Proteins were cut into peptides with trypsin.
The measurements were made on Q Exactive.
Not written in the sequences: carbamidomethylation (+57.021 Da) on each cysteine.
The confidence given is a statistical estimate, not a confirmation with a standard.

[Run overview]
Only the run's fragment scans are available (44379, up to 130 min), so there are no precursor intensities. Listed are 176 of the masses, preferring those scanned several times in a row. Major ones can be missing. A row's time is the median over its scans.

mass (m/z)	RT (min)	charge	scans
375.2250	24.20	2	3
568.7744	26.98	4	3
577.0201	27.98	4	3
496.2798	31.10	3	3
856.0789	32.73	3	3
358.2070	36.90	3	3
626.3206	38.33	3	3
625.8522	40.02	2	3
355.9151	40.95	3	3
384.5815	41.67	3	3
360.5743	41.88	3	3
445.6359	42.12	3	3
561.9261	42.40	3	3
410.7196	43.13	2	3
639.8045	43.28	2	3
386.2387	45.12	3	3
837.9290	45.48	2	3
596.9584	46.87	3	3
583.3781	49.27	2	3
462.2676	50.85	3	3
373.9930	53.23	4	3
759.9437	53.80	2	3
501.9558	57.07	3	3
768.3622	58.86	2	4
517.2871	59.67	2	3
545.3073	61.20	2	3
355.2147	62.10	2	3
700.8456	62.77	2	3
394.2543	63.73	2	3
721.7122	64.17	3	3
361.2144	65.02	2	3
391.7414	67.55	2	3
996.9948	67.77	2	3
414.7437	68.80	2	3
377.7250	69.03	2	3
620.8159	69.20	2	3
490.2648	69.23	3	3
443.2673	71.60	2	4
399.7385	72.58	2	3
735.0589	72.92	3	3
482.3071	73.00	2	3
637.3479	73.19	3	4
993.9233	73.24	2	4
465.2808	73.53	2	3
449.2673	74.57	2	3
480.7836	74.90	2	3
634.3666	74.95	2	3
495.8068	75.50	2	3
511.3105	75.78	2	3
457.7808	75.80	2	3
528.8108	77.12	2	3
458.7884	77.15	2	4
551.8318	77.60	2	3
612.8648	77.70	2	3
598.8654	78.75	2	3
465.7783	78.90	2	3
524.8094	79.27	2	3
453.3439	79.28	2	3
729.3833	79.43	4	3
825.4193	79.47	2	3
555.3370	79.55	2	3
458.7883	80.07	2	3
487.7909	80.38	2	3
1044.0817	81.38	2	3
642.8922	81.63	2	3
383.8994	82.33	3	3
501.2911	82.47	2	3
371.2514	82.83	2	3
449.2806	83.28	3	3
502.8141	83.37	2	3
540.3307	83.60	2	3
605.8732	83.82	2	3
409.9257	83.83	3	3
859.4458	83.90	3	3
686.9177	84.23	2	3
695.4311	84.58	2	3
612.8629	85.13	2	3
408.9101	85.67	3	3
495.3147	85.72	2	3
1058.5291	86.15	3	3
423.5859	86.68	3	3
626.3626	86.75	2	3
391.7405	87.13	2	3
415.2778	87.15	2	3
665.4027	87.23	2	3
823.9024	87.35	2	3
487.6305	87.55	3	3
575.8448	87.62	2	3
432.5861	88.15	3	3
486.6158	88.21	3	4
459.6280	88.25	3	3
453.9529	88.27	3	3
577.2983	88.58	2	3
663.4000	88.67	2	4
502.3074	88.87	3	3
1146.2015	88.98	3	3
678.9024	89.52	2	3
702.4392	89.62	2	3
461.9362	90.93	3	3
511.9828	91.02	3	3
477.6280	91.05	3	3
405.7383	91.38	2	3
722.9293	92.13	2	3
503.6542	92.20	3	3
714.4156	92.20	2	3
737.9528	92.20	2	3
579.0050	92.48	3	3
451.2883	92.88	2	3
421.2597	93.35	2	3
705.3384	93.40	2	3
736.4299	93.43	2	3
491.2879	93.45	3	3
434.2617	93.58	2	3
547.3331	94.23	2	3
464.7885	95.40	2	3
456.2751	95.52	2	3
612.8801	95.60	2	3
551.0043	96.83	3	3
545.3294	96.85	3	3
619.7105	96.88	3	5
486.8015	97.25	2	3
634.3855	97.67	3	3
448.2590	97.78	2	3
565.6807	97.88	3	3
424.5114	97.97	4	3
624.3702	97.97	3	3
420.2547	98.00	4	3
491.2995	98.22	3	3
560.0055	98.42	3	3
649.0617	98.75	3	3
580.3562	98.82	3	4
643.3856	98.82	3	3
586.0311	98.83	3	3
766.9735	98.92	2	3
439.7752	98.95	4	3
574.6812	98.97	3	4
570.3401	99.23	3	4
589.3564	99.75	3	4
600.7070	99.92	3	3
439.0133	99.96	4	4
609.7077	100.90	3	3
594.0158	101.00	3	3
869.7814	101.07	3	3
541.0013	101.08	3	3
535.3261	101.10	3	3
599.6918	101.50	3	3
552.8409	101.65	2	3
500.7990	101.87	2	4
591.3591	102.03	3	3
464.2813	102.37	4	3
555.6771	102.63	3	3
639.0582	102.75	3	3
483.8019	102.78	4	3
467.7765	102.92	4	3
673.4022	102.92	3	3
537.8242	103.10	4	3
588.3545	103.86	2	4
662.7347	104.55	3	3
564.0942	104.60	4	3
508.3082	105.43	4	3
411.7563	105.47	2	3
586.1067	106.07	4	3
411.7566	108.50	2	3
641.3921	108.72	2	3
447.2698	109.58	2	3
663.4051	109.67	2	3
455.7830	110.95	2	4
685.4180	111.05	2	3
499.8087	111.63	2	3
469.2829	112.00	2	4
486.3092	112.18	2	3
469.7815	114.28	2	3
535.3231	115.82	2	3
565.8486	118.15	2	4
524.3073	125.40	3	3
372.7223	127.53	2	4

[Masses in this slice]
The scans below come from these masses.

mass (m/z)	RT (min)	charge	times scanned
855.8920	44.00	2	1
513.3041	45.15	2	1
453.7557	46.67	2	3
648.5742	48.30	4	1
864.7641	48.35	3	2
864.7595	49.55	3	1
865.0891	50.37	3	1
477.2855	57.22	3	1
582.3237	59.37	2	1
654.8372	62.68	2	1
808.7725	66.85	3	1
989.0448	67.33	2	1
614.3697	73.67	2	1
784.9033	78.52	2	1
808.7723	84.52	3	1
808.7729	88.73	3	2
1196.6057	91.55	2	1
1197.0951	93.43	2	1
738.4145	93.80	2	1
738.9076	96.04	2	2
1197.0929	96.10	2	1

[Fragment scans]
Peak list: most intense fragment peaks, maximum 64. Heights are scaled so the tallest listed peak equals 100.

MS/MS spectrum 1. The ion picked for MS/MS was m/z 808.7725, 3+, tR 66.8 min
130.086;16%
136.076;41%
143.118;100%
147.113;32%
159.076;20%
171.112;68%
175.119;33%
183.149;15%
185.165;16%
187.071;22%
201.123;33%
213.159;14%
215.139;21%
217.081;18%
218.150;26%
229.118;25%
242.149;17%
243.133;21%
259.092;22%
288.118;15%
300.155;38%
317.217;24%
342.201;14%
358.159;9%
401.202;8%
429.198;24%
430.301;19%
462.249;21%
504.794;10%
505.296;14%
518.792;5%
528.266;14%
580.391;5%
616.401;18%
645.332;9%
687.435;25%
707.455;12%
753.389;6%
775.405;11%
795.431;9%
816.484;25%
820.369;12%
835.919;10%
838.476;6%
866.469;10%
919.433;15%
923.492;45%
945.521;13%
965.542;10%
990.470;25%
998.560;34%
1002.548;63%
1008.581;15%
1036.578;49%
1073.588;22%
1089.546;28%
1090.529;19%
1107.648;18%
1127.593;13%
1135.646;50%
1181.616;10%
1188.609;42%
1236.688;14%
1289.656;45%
Peak identities:
ion	m/z
y1	147.113
y2	218.150
y3	317.217
y4	430.301
y6	616.401
y7	687.435
y8	816.484
y9	945.521
y10	1002.548
y11	1073.588
y12	1188.609
y13	1289.656
y13^2	645.332
y19^2	998.560
y21^2	1127.593
b2	171.112
b3	300.155
b4	429.198
b7	795.431
b8	923.492
b8^2	462.249
b9	1036.578
b9^2	518.792
b10	1135.646
b11	1236.688
y1-NH3	130.086
y2-NH3	201.123
a2	143.118
a4	401.202
a9	1008.581
a10	1107.648
internal-AS	159.076
internal-IV-CO	185.165
internal-N[+0.9840]A	187.071
internal-IV	213.159
internal-TN[+0.9840]	217.081
internal-VE	229.118
internal-QI	242.149
internal-EE	259.092
internal-TN[+0.9840]A	288.118
internal-VEE	358.159
internal-PLRQIV	707.455
Top candidate: AVEEPLRQIVTN[+0.9840]AGEEASVIVAK
Reliability: high

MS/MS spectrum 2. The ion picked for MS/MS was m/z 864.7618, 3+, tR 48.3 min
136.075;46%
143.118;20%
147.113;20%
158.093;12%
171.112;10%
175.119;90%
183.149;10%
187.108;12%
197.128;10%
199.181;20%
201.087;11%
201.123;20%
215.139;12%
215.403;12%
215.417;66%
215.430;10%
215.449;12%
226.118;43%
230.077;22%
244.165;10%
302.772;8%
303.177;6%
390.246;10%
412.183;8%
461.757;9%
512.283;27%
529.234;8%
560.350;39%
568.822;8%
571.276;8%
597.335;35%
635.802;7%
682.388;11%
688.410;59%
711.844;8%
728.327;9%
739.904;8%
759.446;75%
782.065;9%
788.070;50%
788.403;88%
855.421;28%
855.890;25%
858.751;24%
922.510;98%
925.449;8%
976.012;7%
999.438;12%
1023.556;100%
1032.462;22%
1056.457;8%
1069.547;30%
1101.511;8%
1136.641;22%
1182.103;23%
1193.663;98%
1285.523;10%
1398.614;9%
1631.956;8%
Peak identities:
ion	m/z
y1	175.119
y3	390.246
y5	560.350
y6	688.410
y7	759.446
y8	922.510
y8^2	461.757
y9	1023.556
y9^2	512.283
y10	1136.641
y10^2	568.822
y11	1193.663
y11^2	597.335
y13^2	682.388
y14^2	739.904
y18^2	976.012
y22^3	788.070
b2	230.077
b12	1285.523
b13	1398.614
b14^2	728.327
b21^2	1101.511
y1-NH3	158.093
precursor-NH3^3	858.751
internal-GI-CO	143.118
internal-GI	171.112
internal-LT-H2O	197.128
internal-LS	201.123
internal-LT	215.139
internal-PQ	226.118
internal-PQGE	412.183
immonium Y	136.075
y22^3+i	788.403
Top candidate: NDPQGEKNTEDGIGLTYAQGLSKR as its M+1 isotope
Reliability: fairly high
Lower-ranked matches: NDPQGEKN[+0.9840]TEDGIGLTYAQGLSKR (very low)

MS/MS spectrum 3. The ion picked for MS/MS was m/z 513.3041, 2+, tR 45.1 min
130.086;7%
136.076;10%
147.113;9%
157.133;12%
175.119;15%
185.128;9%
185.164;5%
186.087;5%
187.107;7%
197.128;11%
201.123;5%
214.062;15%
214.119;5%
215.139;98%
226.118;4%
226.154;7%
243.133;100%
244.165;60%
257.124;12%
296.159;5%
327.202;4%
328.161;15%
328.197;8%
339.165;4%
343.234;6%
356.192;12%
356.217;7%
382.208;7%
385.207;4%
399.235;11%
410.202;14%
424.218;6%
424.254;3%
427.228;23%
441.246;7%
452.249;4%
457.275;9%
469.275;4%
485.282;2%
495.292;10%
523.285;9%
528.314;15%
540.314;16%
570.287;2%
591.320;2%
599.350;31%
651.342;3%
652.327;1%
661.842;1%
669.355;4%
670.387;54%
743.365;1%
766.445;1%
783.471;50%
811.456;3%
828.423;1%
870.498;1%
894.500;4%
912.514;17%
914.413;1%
Peak identities:
ion	m/z
y1	147.113
y2	244.165
y3	343.234
y4	457.275
y5	528.314
y6	599.350
y7	670.387
y8	783.471
y9	912.514
b2	243.133
b3	356.217
y1-NH3	130.086
y2-H2O	226.154
y8-NH3	766.445
y9-H2O	894.500
a2	215.139
internal-IA-CO	157.133
internal-IA	185.128
internal-AN	186.087
internal-VP	197.128
internal-NV	214.119
internal-AAN	257.124
internal-IAAA	327.202
internal-AAAN	328.161
internal-AANV	356.192
internal-ANVP	382.208
internal-EIAA	385.207
Top candidate: IEIAAANVPK
Reliability: high

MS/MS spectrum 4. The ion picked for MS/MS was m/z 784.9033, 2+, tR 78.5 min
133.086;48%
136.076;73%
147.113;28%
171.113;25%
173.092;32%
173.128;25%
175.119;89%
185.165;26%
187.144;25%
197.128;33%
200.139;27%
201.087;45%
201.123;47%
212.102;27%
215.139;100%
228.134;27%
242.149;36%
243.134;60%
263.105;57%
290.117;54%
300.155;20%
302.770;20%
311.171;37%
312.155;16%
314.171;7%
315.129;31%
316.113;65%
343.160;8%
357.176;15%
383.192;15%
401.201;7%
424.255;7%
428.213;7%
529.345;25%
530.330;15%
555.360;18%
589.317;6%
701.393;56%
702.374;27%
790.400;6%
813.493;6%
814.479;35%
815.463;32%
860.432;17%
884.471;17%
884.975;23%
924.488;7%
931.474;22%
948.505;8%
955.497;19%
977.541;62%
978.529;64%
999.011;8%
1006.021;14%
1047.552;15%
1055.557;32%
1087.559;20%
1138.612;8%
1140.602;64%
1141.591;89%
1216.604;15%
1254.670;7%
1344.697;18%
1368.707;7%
Peak identities:
ion	m/z
y1	175.119
y4	529.345
y6	701.393
y7	814.479
y8	977.541
y9	1140.602
y11	1368.707
b2	201.087
b3	316.113
a2	173.092
immonium Y	136.076
Top candidate: AEDIYYIGDLIQR
Reliability: high

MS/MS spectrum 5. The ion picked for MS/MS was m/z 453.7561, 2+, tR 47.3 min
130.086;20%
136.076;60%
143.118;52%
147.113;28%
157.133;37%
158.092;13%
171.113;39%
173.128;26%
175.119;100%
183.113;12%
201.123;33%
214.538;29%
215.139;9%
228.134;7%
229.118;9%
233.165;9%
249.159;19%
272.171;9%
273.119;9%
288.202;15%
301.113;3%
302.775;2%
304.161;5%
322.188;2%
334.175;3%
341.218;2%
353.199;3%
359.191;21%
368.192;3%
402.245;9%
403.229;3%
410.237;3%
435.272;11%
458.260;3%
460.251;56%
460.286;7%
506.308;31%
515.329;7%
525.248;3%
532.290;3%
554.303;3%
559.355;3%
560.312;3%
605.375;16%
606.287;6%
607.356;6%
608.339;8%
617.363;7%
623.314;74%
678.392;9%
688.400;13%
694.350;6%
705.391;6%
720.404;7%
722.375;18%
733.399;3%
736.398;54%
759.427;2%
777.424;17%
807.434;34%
Peak identities:
ion	m/z
y1	175.119
y3	403.229
y4	460.251
y5	623.314
y6	736.398
y7	807.434
b2	171.113
b6	617.363
y1-NH3	158.092
y2-NH3	273.119
y5-NH3	606.287
a2	143.118
internal-ID-CO	201.123
internal-ID	229.118
internal-LYG	334.175
immonium Y	136.076
Top candidate: VALYGIDR
Reliability: high

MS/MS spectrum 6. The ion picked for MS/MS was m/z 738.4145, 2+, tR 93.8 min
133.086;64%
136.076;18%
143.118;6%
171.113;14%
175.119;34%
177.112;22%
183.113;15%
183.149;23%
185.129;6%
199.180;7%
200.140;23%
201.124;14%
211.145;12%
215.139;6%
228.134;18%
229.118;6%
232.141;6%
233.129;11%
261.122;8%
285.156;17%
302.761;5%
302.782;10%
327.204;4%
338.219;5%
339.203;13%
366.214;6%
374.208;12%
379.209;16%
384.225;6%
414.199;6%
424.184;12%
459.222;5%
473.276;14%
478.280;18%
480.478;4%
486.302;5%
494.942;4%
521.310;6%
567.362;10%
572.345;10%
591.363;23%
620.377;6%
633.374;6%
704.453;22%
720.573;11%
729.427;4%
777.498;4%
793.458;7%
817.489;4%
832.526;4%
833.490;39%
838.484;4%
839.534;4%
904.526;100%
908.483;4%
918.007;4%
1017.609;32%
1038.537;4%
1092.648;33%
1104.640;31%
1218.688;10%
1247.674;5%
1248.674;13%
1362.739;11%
Peak identities:
ion	m/z
y1	175.119
y2	232.141
y3	379.209
y4	478.280
y5	591.363
y6	704.453
y7	833.490
y8	904.526
y9	1017.609
y10	1104.640
y11	1218.688
y13	1362.739
b2	171.113
b5	459.222
a2	143.118
internal-SL-H2O	183.113
internal-LA	185.129
internal-SL	201.124
Top candidate: LGSNSLAELLVFGR
Reliability: high

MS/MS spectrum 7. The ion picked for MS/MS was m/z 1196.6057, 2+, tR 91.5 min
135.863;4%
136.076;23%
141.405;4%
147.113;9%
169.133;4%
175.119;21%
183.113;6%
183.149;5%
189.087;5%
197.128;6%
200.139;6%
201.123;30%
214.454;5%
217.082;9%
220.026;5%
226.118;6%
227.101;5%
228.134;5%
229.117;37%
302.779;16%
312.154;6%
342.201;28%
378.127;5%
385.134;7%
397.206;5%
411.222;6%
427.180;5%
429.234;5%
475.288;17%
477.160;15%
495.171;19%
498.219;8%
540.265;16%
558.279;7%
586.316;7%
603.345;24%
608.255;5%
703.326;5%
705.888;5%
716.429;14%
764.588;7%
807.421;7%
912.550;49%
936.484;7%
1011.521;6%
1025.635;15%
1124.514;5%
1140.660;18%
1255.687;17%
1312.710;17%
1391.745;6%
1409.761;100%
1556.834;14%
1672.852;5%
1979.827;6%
Peak identities:
ion	m/z
y1	147.113
y5	475.288
y6	603.345
y7	716.429
y9	912.550
y10	1025.635
y11	1140.660
y12	1255.687
y13	1312.710
y14	1409.761
y15	1556.834
b2	229.117
b3	342.201
b4	429.234
b5	558.279
y6-NH3	586.316
y14-H2O	1391.745
b4-H2O	411.222
b5-H2O	540.265
b6-H2O	703.326
a2	201.123
internal-PV-CO	169.133
internal-SE-CO	189.087
internal-PV	197.128
internal-SE	217.082
internal-PGDD	385.134
internal-SEYD	495.171
internal-PGDDL	498.219
immonium Y	136.076
Top candidate: DLLSEYDFPGDDLPVIQGSALK
Reliability: high

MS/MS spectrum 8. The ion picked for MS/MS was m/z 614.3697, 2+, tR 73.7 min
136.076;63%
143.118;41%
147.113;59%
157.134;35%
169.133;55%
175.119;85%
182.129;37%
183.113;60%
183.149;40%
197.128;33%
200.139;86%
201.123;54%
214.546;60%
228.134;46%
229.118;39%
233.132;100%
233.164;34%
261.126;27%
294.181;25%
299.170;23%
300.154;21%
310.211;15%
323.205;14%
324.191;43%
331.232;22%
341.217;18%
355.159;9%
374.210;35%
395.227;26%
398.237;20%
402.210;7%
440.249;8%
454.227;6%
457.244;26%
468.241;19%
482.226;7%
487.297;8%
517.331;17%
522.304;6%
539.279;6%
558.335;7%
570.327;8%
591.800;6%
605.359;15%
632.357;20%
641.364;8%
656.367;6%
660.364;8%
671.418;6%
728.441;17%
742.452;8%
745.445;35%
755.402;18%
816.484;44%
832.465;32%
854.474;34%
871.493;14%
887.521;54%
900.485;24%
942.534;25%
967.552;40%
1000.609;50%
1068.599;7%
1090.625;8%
Peak identities:
ion	m/z
y1	147.113
y3	331.232
y5	517.331
y6	632.357
y7	745.445
y8	816.484
y9	887.521
y10	1000.609
b2	228.134
b3	341.217
y2-NH3	201.123
b3-H2O	323.205
b3-NH3	324.191
b4-NH3	395.227
a2	200.139
precursor-H2O^2	605.359
internal-AID	300.154
Top candidate: QVLAAIDSVLAK
Reliability: high

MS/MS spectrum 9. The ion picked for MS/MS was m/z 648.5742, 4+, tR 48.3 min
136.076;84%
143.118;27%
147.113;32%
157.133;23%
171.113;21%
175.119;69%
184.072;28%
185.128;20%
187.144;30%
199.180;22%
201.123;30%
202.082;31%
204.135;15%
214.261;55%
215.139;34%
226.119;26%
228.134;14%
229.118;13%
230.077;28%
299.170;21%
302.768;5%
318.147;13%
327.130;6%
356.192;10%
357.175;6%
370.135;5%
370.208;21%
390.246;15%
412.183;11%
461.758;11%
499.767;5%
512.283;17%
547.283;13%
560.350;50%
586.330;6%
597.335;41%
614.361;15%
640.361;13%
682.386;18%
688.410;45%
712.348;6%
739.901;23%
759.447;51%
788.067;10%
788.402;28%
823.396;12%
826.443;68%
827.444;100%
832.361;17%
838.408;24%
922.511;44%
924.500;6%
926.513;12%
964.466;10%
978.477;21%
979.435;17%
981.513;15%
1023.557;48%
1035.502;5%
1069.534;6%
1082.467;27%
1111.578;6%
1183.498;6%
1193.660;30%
Peak identities:
ion	m/z
y1	175.119
y3	390.246
y5	560.350
y6	688.410
y7	759.447
y8	922.511
y8^2	461.758
y9	1023.557
y9^2	512.283
y11	1193.660
y11^2	597.335
y13^2	682.386
y14^2	739.901
y22^3	788.067
b2	230.077
b3	327.130
a2	202.082
internal-GI-CO	143.118
internal-GI	171.113
internal-LT-CO	187.144
internal-LS	201.123
internal-LT	215.139
internal-PQ	226.119
internal-GIG	228.134
internal-QGL	299.170
internal-AQGL	370.208
internal-PQGE	412.183
immonium Y	136.076
Top candidate: NDPQGEKNTEDGIGLTYAQGLSKR
Reliability: high

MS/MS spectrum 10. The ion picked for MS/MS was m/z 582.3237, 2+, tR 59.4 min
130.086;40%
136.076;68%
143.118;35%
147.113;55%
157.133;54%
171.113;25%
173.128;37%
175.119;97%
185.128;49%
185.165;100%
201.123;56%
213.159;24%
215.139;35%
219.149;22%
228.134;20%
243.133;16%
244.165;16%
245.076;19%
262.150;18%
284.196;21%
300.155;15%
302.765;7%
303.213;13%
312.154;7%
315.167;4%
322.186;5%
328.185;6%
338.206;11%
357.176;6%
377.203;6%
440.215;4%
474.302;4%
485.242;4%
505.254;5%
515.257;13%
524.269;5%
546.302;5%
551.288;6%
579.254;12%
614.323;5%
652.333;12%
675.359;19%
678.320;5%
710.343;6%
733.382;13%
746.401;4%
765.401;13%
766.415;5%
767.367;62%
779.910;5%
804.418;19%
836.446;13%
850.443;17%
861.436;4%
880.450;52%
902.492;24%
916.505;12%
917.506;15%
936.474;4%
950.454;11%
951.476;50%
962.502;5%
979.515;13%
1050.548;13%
Peak identities:
ion	m/z
y1	175.119
y2	262.150
y7	880.450
y8	979.515
y9	1050.548
b2	185.128
b3	284.196
b8	902.492
y4-H2O	505.254
a2	157.133
Top candidate: LAVSRNW[+3.9949]ASR
Reliability: low
Lower-ranked matches: VIALSGVYDAR (very low)

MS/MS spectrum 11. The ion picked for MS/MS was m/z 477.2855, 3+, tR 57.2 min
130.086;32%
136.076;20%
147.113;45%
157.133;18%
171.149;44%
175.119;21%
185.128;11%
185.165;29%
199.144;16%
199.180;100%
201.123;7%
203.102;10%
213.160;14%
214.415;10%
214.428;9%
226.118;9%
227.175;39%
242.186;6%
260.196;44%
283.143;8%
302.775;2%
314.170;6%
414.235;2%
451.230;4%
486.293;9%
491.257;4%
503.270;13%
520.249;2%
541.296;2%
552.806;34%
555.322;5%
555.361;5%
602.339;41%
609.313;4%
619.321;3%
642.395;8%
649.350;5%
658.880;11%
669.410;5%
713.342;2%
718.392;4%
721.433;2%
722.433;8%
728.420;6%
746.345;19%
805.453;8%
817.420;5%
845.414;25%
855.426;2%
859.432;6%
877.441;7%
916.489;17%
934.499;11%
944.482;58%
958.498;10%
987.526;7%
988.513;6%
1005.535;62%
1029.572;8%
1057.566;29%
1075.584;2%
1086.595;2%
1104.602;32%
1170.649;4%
Peak identities:
ion	m/z
y1	147.113
y2	260.196
y4	486.293
y5	649.350
y6	805.453
y7	934.499
y8	1005.535
y8^2	503.270
y9	1104.602
y9^2	552.806
y10^2	602.339
y11^2	658.880
b2	227.175
b10	1170.649
y1-NH3	130.086
y2-H2O	242.186
y7-H2O	916.489
y8-H2O	987.526
y8-NH3	988.513
y9-H2O	1086.595
a2	199.180
internal-VV-CO	171.149
internal-LV-CO	185.165
internal-VV	199.144
internal-LV	213.160
internal-AERY	520.249
immonium Y	136.076
Top candidate: LLVVAERYPELK
Reliability: high

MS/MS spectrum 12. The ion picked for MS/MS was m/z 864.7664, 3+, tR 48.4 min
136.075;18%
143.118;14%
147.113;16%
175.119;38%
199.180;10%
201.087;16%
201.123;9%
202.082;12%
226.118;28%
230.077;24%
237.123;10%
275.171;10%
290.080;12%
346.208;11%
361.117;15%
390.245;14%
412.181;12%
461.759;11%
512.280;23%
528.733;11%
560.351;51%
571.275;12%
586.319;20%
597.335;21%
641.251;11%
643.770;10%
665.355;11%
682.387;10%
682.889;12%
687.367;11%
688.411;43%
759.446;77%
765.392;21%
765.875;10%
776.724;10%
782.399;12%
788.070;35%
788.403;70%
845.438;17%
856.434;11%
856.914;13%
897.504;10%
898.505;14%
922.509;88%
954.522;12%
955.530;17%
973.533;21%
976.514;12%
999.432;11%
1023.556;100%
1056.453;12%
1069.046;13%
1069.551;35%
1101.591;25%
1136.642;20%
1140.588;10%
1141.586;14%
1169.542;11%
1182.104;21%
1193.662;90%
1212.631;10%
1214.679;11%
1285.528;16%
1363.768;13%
Peak identities:
ion	m/z
y1	175.119
y3	390.245
y5	560.351
y6	688.411
y7	759.446
y8	922.509
y8^2	461.759
y9	1023.556
y9^2	512.280
y10	1136.642
y11	1193.662
y11^2	597.335
y13	1363.768
y13^2	682.387
y20^2	1069.046
y22^3	788.070
b2	230.077
b6	641.251
b12	1285.528
a2	202.082
internal-LS	201.123
internal-PQ	226.118
internal-PQGE	412.181
immonium Y	136.075
y13^2+i	682.889
y22^3+i	788.403
y20^2+i	1069.551
Top candidate: NDPQGEKNTEDGIGLTYAQGLSKR as its M+1 isotope
Reliability: fairly high

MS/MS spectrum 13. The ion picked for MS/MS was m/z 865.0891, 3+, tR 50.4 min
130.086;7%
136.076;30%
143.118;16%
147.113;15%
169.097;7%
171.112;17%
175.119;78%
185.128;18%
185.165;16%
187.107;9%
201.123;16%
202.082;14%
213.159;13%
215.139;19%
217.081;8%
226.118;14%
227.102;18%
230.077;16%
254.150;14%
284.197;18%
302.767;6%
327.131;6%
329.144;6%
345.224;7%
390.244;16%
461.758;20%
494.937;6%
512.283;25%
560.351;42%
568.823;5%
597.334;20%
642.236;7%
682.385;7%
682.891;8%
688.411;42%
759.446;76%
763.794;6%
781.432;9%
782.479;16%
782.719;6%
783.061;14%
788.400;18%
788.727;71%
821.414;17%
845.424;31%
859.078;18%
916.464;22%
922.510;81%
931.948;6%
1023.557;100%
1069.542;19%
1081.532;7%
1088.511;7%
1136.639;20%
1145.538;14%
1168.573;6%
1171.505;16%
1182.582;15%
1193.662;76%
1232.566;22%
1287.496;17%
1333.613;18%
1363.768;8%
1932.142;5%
Relative to scan 9, the neutral mass is about 1.98 Da heavier. Recurring here: that scan's y7, y8, y8^2, y9, y9^2, y11, y11^2 and y13^2. Moved by the same mass, divided by the ion's charge: scan 9's y22^3 to 788.727.
Peak identities:
ion	m/z
y1	175.119
y3	390.244
y5	560.351
y6	688.411
y7	759.446
y8	922.510
y8^2	461.758
y9	1023.557
y9^2	512.283
y10	1136.639
y10^2	568.823
y11	1193.662
y11^2	597.334
y13	1363.768
y13^2	682.385
y20^2	1069.542
y22^2	1182.582
y22^3	788.727
b2	230.077
b3	327.131
b6	642.236
b12	1287.496
a2	202.082
precursor-H2O^3	859.078
internal-GI-CO	143.118
internal-GI	171.112
internal-LS	201.123
internal-LT	215.139
internal-N[+0.9840]T	217.081
internal-PQ[+0.9840]	227.102
internal-IGL	284.197
immonium Y	136.076
y13^2+i	682.891
Top candidate: NDPQ[+0.9840]GEKN[+0.9840]TEDGIGLTYAQGLSKR
Reliability: fairly high

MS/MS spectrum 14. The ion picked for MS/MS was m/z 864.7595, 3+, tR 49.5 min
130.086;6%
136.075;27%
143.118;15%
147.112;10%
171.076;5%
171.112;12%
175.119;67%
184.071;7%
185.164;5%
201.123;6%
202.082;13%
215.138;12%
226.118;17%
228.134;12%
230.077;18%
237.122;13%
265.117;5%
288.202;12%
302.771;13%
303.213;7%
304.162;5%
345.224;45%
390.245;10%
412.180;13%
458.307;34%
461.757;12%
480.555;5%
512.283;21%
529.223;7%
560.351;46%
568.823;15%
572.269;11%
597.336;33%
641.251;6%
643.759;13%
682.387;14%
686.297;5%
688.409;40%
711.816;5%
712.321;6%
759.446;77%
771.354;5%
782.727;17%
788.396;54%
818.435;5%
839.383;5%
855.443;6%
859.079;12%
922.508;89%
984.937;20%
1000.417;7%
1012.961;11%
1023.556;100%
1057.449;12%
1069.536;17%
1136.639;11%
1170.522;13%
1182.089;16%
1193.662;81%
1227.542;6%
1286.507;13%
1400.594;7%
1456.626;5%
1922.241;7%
Relative to scan 13, this peptide measures about 0.99 Da lighter. Recurring here: that scan's y9, y9^2, y10, y10^2, y11, y11^2, y13^2 and y20^2. Shifted by that mass, divided by the ion's charge: that scan's b6 to 641.251, b12 to 1286.507, y22^2 to 1182.089, y22^3 to 788.396.
Peak identities:
ion	m/z
y1	175.119
y2	303.213
y3	390.245
y5	560.351
y6	688.409
y7	759.446
y8	922.508
y8^2	461.757
y9	1023.556
y9^2	512.283
y10	1136.639
y10^2	568.823
y11	1193.662
y11^2	597.336
y13^2	682.387
y20^2	1069.536
y22^2	1182.089
y22^3	788.396
b2	230.077
b6	641.251
b12	1286.507
b12^2	643.759
b14	1456.626
a2	202.082
precursor-NH3^3	859.079
internal-GI-CO	143.118
internal-GI	171.112
internal-LS	201.123
internal-LT	215.138
internal-PQ	226.118
internal-GIG	228.134
internal-TY-CO	237.122
internal-TY	265.117
internal-PQGE	412.180
immonium Y	136.075
Top candidate: NDPQGEKN[+0.9840]TEDGIGLTYAQGLSKR
Reliability: medium

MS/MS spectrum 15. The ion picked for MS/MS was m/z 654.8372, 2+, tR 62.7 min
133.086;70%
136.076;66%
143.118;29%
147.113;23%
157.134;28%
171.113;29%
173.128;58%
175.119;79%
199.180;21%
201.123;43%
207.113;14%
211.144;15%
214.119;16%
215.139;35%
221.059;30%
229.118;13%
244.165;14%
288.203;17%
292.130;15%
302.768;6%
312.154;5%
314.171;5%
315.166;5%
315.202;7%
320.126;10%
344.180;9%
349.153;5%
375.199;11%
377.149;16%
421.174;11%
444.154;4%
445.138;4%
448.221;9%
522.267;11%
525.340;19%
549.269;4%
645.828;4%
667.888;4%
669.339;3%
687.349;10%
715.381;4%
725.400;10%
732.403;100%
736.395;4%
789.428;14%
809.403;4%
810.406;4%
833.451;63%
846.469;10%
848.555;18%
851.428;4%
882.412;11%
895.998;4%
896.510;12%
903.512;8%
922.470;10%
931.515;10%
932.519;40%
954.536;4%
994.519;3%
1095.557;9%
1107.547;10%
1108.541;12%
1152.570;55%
Peak identities:
ion	m/z
y1	175.119
y3	375.199
y4	522.267
y6	732.403
y7	833.451
y8	932.519
y9	1095.557
y10	1152.570
b3	214.119
b4	377.149
y6-NH3	715.381
a4	349.153
precursor-H2O^2	645.828
internal-VGM[+31.9898]	320.126
internal-GM[+31.9898]VT	421.174
Top candidate: GVGM[+31.9898]VTPLFAER
Reliability: fairly high

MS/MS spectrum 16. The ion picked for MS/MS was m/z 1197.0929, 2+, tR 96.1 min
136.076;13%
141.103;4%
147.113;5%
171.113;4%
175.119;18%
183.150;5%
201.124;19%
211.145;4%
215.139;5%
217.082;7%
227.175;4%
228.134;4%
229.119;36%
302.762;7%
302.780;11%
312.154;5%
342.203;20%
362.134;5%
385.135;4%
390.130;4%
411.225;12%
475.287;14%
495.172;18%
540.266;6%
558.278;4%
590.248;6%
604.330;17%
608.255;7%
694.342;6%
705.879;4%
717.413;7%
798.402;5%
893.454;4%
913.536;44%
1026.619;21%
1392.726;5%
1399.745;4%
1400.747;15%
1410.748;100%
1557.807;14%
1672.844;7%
Relative to scan 7, the neutral mass is about 0.97 Da heavier. The peaks in common include scan 7's b2, b3, b5, y1 and y5. Moved by the same mass: that scan's y6 to 604.330, y7 to 717.413, y9 to 913.536, y10 to 1026.619, y14 to 1410.748.
Peak identities:
ion	m/z
y1	147.113
y5	475.287
y6	604.330
y7	717.413
y9	913.536
y10	1026.619
y14	1410.748
y14^2	705.879
y15	1557.807
y16	1672.844
b2	229.119
b3	342.203
b5	558.278
y14-H2O	1392.726
b4-H2O	411.225
b5-H2O	540.266
a2	201.124
internal-LP-CO	183.150
internal-LP	211.145
internal-SE	217.082
internal-LL	227.175
internal-PGDD	385.135
internal-SEYD	495.172
immonium Y	136.076
Top candidate: DLLSEYDFPGDDLPVIQ[+0.9840]GSALK
Reliability: high

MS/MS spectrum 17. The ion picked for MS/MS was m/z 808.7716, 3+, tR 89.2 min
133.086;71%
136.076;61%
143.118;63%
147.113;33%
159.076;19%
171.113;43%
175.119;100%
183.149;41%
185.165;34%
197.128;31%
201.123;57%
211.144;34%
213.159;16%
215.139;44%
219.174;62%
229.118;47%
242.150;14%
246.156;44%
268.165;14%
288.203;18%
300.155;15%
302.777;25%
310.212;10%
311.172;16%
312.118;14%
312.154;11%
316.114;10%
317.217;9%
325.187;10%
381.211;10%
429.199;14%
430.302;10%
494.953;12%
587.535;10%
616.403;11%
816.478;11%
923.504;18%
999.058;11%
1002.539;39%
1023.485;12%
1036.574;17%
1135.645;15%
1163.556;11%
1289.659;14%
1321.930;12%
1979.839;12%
The same precursor as scan 1, but 22 min later. Recurring here: scan 1's b10, y1, y3, y4, y6, y8, y10 and y13.
Peak identities:
ion	m/z
y1	147.113
y3	317.217
y4	430.302
y6	616.403
y8	816.478
y10	1002.539
y13	1289.659
b2	171.113
b3	300.155
b4	429.199
b9	1036.574
b10	1135.645
y2-NH3	201.123
a2	143.118
internal-GEE	316.114
Top candidate: AVEEPLRQIVTN[+0.9840]AGEEASVIVAK
Reliability: fairly high

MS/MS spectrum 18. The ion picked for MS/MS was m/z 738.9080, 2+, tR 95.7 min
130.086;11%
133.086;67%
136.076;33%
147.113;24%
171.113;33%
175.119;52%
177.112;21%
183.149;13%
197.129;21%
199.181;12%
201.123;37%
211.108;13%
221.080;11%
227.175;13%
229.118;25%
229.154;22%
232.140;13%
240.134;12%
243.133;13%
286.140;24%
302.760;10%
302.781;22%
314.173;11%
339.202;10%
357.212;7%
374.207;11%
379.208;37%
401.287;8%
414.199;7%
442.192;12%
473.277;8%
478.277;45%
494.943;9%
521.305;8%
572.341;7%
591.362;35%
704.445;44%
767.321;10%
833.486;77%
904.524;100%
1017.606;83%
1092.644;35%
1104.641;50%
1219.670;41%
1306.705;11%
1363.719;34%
Against scan 6, the neutral mass is about 0.99 Da heavier. Recurring here: that scan's y3, y4, y5, y6, y7, y8, y9 and y10. Shifted by that mass: scan 6's y11 to 1219.670, y13 to 1363.719.
Peak identities:
ion	m/z
y1	175.119
y2	232.140
y3	379.208
y4	478.277
y5	591.362
y6	704.445
y7	833.486
y8	904.524
y9	1017.606
y10	1104.641
y11	1219.670
y12	1306.705
y13	1363.719
b2	171.113
b3-H2O	240.134
b5-H2O	442.192
internal-LL-CO	199.181
internal-SL	201.123
internal-LL	227.175
internal-EL	243.133
internal-LAE	314.173
Top candidate: LGSN[+0.9840]SLAELLVFGR
Reliability: high

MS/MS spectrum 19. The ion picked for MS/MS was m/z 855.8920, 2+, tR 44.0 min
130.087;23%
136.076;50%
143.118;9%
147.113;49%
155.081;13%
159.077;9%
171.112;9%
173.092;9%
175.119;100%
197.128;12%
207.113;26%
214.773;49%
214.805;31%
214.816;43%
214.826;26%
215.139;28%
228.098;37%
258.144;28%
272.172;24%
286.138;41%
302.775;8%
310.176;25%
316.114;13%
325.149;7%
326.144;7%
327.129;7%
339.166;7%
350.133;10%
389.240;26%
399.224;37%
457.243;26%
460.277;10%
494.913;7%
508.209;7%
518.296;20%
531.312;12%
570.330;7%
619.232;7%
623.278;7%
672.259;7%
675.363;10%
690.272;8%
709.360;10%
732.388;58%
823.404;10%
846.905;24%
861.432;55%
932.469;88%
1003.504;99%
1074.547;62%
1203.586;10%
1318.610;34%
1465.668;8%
Peak identities:
ion	m/z
y1	147.113
y3	389.240
y4	460.277
y5	531.312
y7	675.363
y8	732.388
y9	861.432
y10	932.469
y11	1003.504
y12	1074.547
y13	1203.586
y14	1318.610
y15	1465.668
b2	159.077
b5	508.209
y1-NH3	130.087
y2-H2O	258.144
b3-H2O	228.098
b6-H2O	619.232
b7-H2O	690.272
internal-DEA	316.114
internal-SFD	350.133
Top candidate: GTSFDEAAAEGGSAAIEK
Reliability: high

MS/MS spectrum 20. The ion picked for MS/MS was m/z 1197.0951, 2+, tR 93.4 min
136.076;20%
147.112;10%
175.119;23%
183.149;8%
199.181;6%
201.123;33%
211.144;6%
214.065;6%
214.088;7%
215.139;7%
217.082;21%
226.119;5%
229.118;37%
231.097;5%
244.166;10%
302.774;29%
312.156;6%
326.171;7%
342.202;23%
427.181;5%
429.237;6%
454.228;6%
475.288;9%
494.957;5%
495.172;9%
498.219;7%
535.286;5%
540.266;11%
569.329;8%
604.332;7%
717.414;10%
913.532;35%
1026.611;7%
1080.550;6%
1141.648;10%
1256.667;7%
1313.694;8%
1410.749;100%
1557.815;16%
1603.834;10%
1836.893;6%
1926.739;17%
Same precursor as scan 16, but 3 min earlier. The peaks in common include that scan's y1, y5, y6, y7, y9, y10, y14 and y15.
Peak identities:
ion	m/z
y1	147.112
y5	475.288
y6	604.332
y7	717.414
y9	913.532
y10	1026.611
y11	1141.648
y12	1256.667
y13	1313.694
y14	1410.749
y15	1557.815
b2	229.118
b3	342.202
b4	429.237
b5-H2O	540.266
a2	201.123
internal-LP-CO	183.149
internal-LP	211.144
internal-SE	217.082
internal-DLP	326.171
internal-SEYD	495.172
internal-PGDDL	498.219
immonium Y	136.076
Top candidate: DLLSEYDFPGDDLPVIQ[+0.9840]GSALK
Reliability: high

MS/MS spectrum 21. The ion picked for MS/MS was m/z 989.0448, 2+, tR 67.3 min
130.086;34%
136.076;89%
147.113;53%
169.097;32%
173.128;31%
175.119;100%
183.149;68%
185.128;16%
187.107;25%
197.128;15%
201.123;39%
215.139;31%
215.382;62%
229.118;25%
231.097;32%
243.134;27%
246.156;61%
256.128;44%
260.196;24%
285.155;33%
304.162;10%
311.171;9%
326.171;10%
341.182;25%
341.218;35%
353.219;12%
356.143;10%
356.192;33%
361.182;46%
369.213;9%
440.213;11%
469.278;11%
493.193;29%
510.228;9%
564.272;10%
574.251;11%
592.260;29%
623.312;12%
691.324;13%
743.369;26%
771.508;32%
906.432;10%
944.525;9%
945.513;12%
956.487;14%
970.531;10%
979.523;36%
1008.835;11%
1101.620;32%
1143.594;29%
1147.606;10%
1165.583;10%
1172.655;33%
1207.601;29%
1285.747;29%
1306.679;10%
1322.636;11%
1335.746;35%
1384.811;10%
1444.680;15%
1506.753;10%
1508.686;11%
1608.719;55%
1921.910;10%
Peak identities:
ion	m/z
y1	147.113
y2	260.196
y7	771.508
y11	1101.620
y12	1172.655
y13	1285.747
y14	1384.811
b2	231.097
b4	493.193
b5	592.260
b6	691.324
y1-NH3	130.086
b5-H2O	574.251
b14-NH3	1444.680
precursor-H2O^2	979.523
Top candidate: TEFDVVLASAGDQKVGVIK as its M+1 isotope
Reliability: high

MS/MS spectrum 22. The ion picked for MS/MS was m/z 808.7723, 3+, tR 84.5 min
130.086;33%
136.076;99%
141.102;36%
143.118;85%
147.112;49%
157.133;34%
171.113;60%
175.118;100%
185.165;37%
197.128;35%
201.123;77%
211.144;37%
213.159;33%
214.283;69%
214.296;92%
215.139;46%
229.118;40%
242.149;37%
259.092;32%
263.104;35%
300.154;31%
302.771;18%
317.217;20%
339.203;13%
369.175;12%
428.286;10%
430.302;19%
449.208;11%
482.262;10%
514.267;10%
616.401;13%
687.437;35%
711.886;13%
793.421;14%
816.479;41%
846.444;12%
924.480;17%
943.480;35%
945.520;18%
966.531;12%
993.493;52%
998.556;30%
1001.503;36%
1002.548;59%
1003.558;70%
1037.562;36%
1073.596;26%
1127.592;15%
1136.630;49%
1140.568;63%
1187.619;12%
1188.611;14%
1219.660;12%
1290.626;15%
The same precursor as scan 1, but 18 min later. A modification may sit on another residue here, which would move the fragments between the two sites. Shared peaks include that scan's y6, y7, y8, y9, y10, y11, y19^2 and y21^2.
Peak identities:
ion	m/z
y1	147.112
y3	317.217
y4	430.302
y6	616.401
y7	687.437
y8	816.479
y9	945.520
y10	1002.548
y11	1073.596
y12	1187.619
y19^2	998.556
y21^2	1127.592
b2	171.113
b3	300.154
b8	924.480
b9	1037.562
b10	1136.630
b13^2	711.886
y1-NH3	130.086
y2-NH3	201.123
b11-H2O	1219.660
a2	143.118
y10+i	1003.558
Top candidate: AVEEPLRQ[+0.9840]IVTNAGEEASVIVAK
Reliability: fairly high

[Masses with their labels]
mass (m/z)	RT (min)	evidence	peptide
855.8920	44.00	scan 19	GTSFDEAAAEGGSAAIEK
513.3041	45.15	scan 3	IEIAAANVPK
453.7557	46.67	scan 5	VALYGIDR
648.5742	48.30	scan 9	NDPQGEKNTEDGIGLTYAQGLSKR
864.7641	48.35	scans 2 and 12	NDPQGEKNTEDGIGLTYAQGLSKR as its M+1 isotope
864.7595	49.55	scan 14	NDPQGEKN[+0.9840]TEDGIGLTYAQGLSKR (uncertain)
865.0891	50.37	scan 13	NDPQ[+0.9840]GEKN[+0.9840]TEDGIGLTYAQGLSKR
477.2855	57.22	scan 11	LLVVAERYPELK
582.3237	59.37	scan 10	LAVSRNW[+3.9949]ASR (uncertain)
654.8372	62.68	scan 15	GVGM[+31.9898]VTPLFAER
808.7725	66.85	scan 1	AVEEPLRQIVTN[+0.9840]AGEEASVIVAK
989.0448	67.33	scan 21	TEFDVVLASAGDQKVGVIK as its M+1 isotope
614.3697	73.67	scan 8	QVLAAIDSVLAK
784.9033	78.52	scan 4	AEDIYYIGDLIQR
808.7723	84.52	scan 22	AVEEPLRQ[+0.9840]IVTNAGEEASVIVAK
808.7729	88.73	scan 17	AVEEPLRQIVTN[+0.9840]AGEEASVIVAK
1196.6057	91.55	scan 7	DLLSEYDFPGDDLPVIQGSALK
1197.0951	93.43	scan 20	DLLSEYDFPGDDLPVIQ[+0.9840]GSALK
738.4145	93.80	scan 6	LGSNSLAELLVFGR
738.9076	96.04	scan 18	LGSN[+0.9840]SLAELLVFGR
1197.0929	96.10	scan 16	DLLSEYDFPGDDLPVIQ[+0.9840]GSALK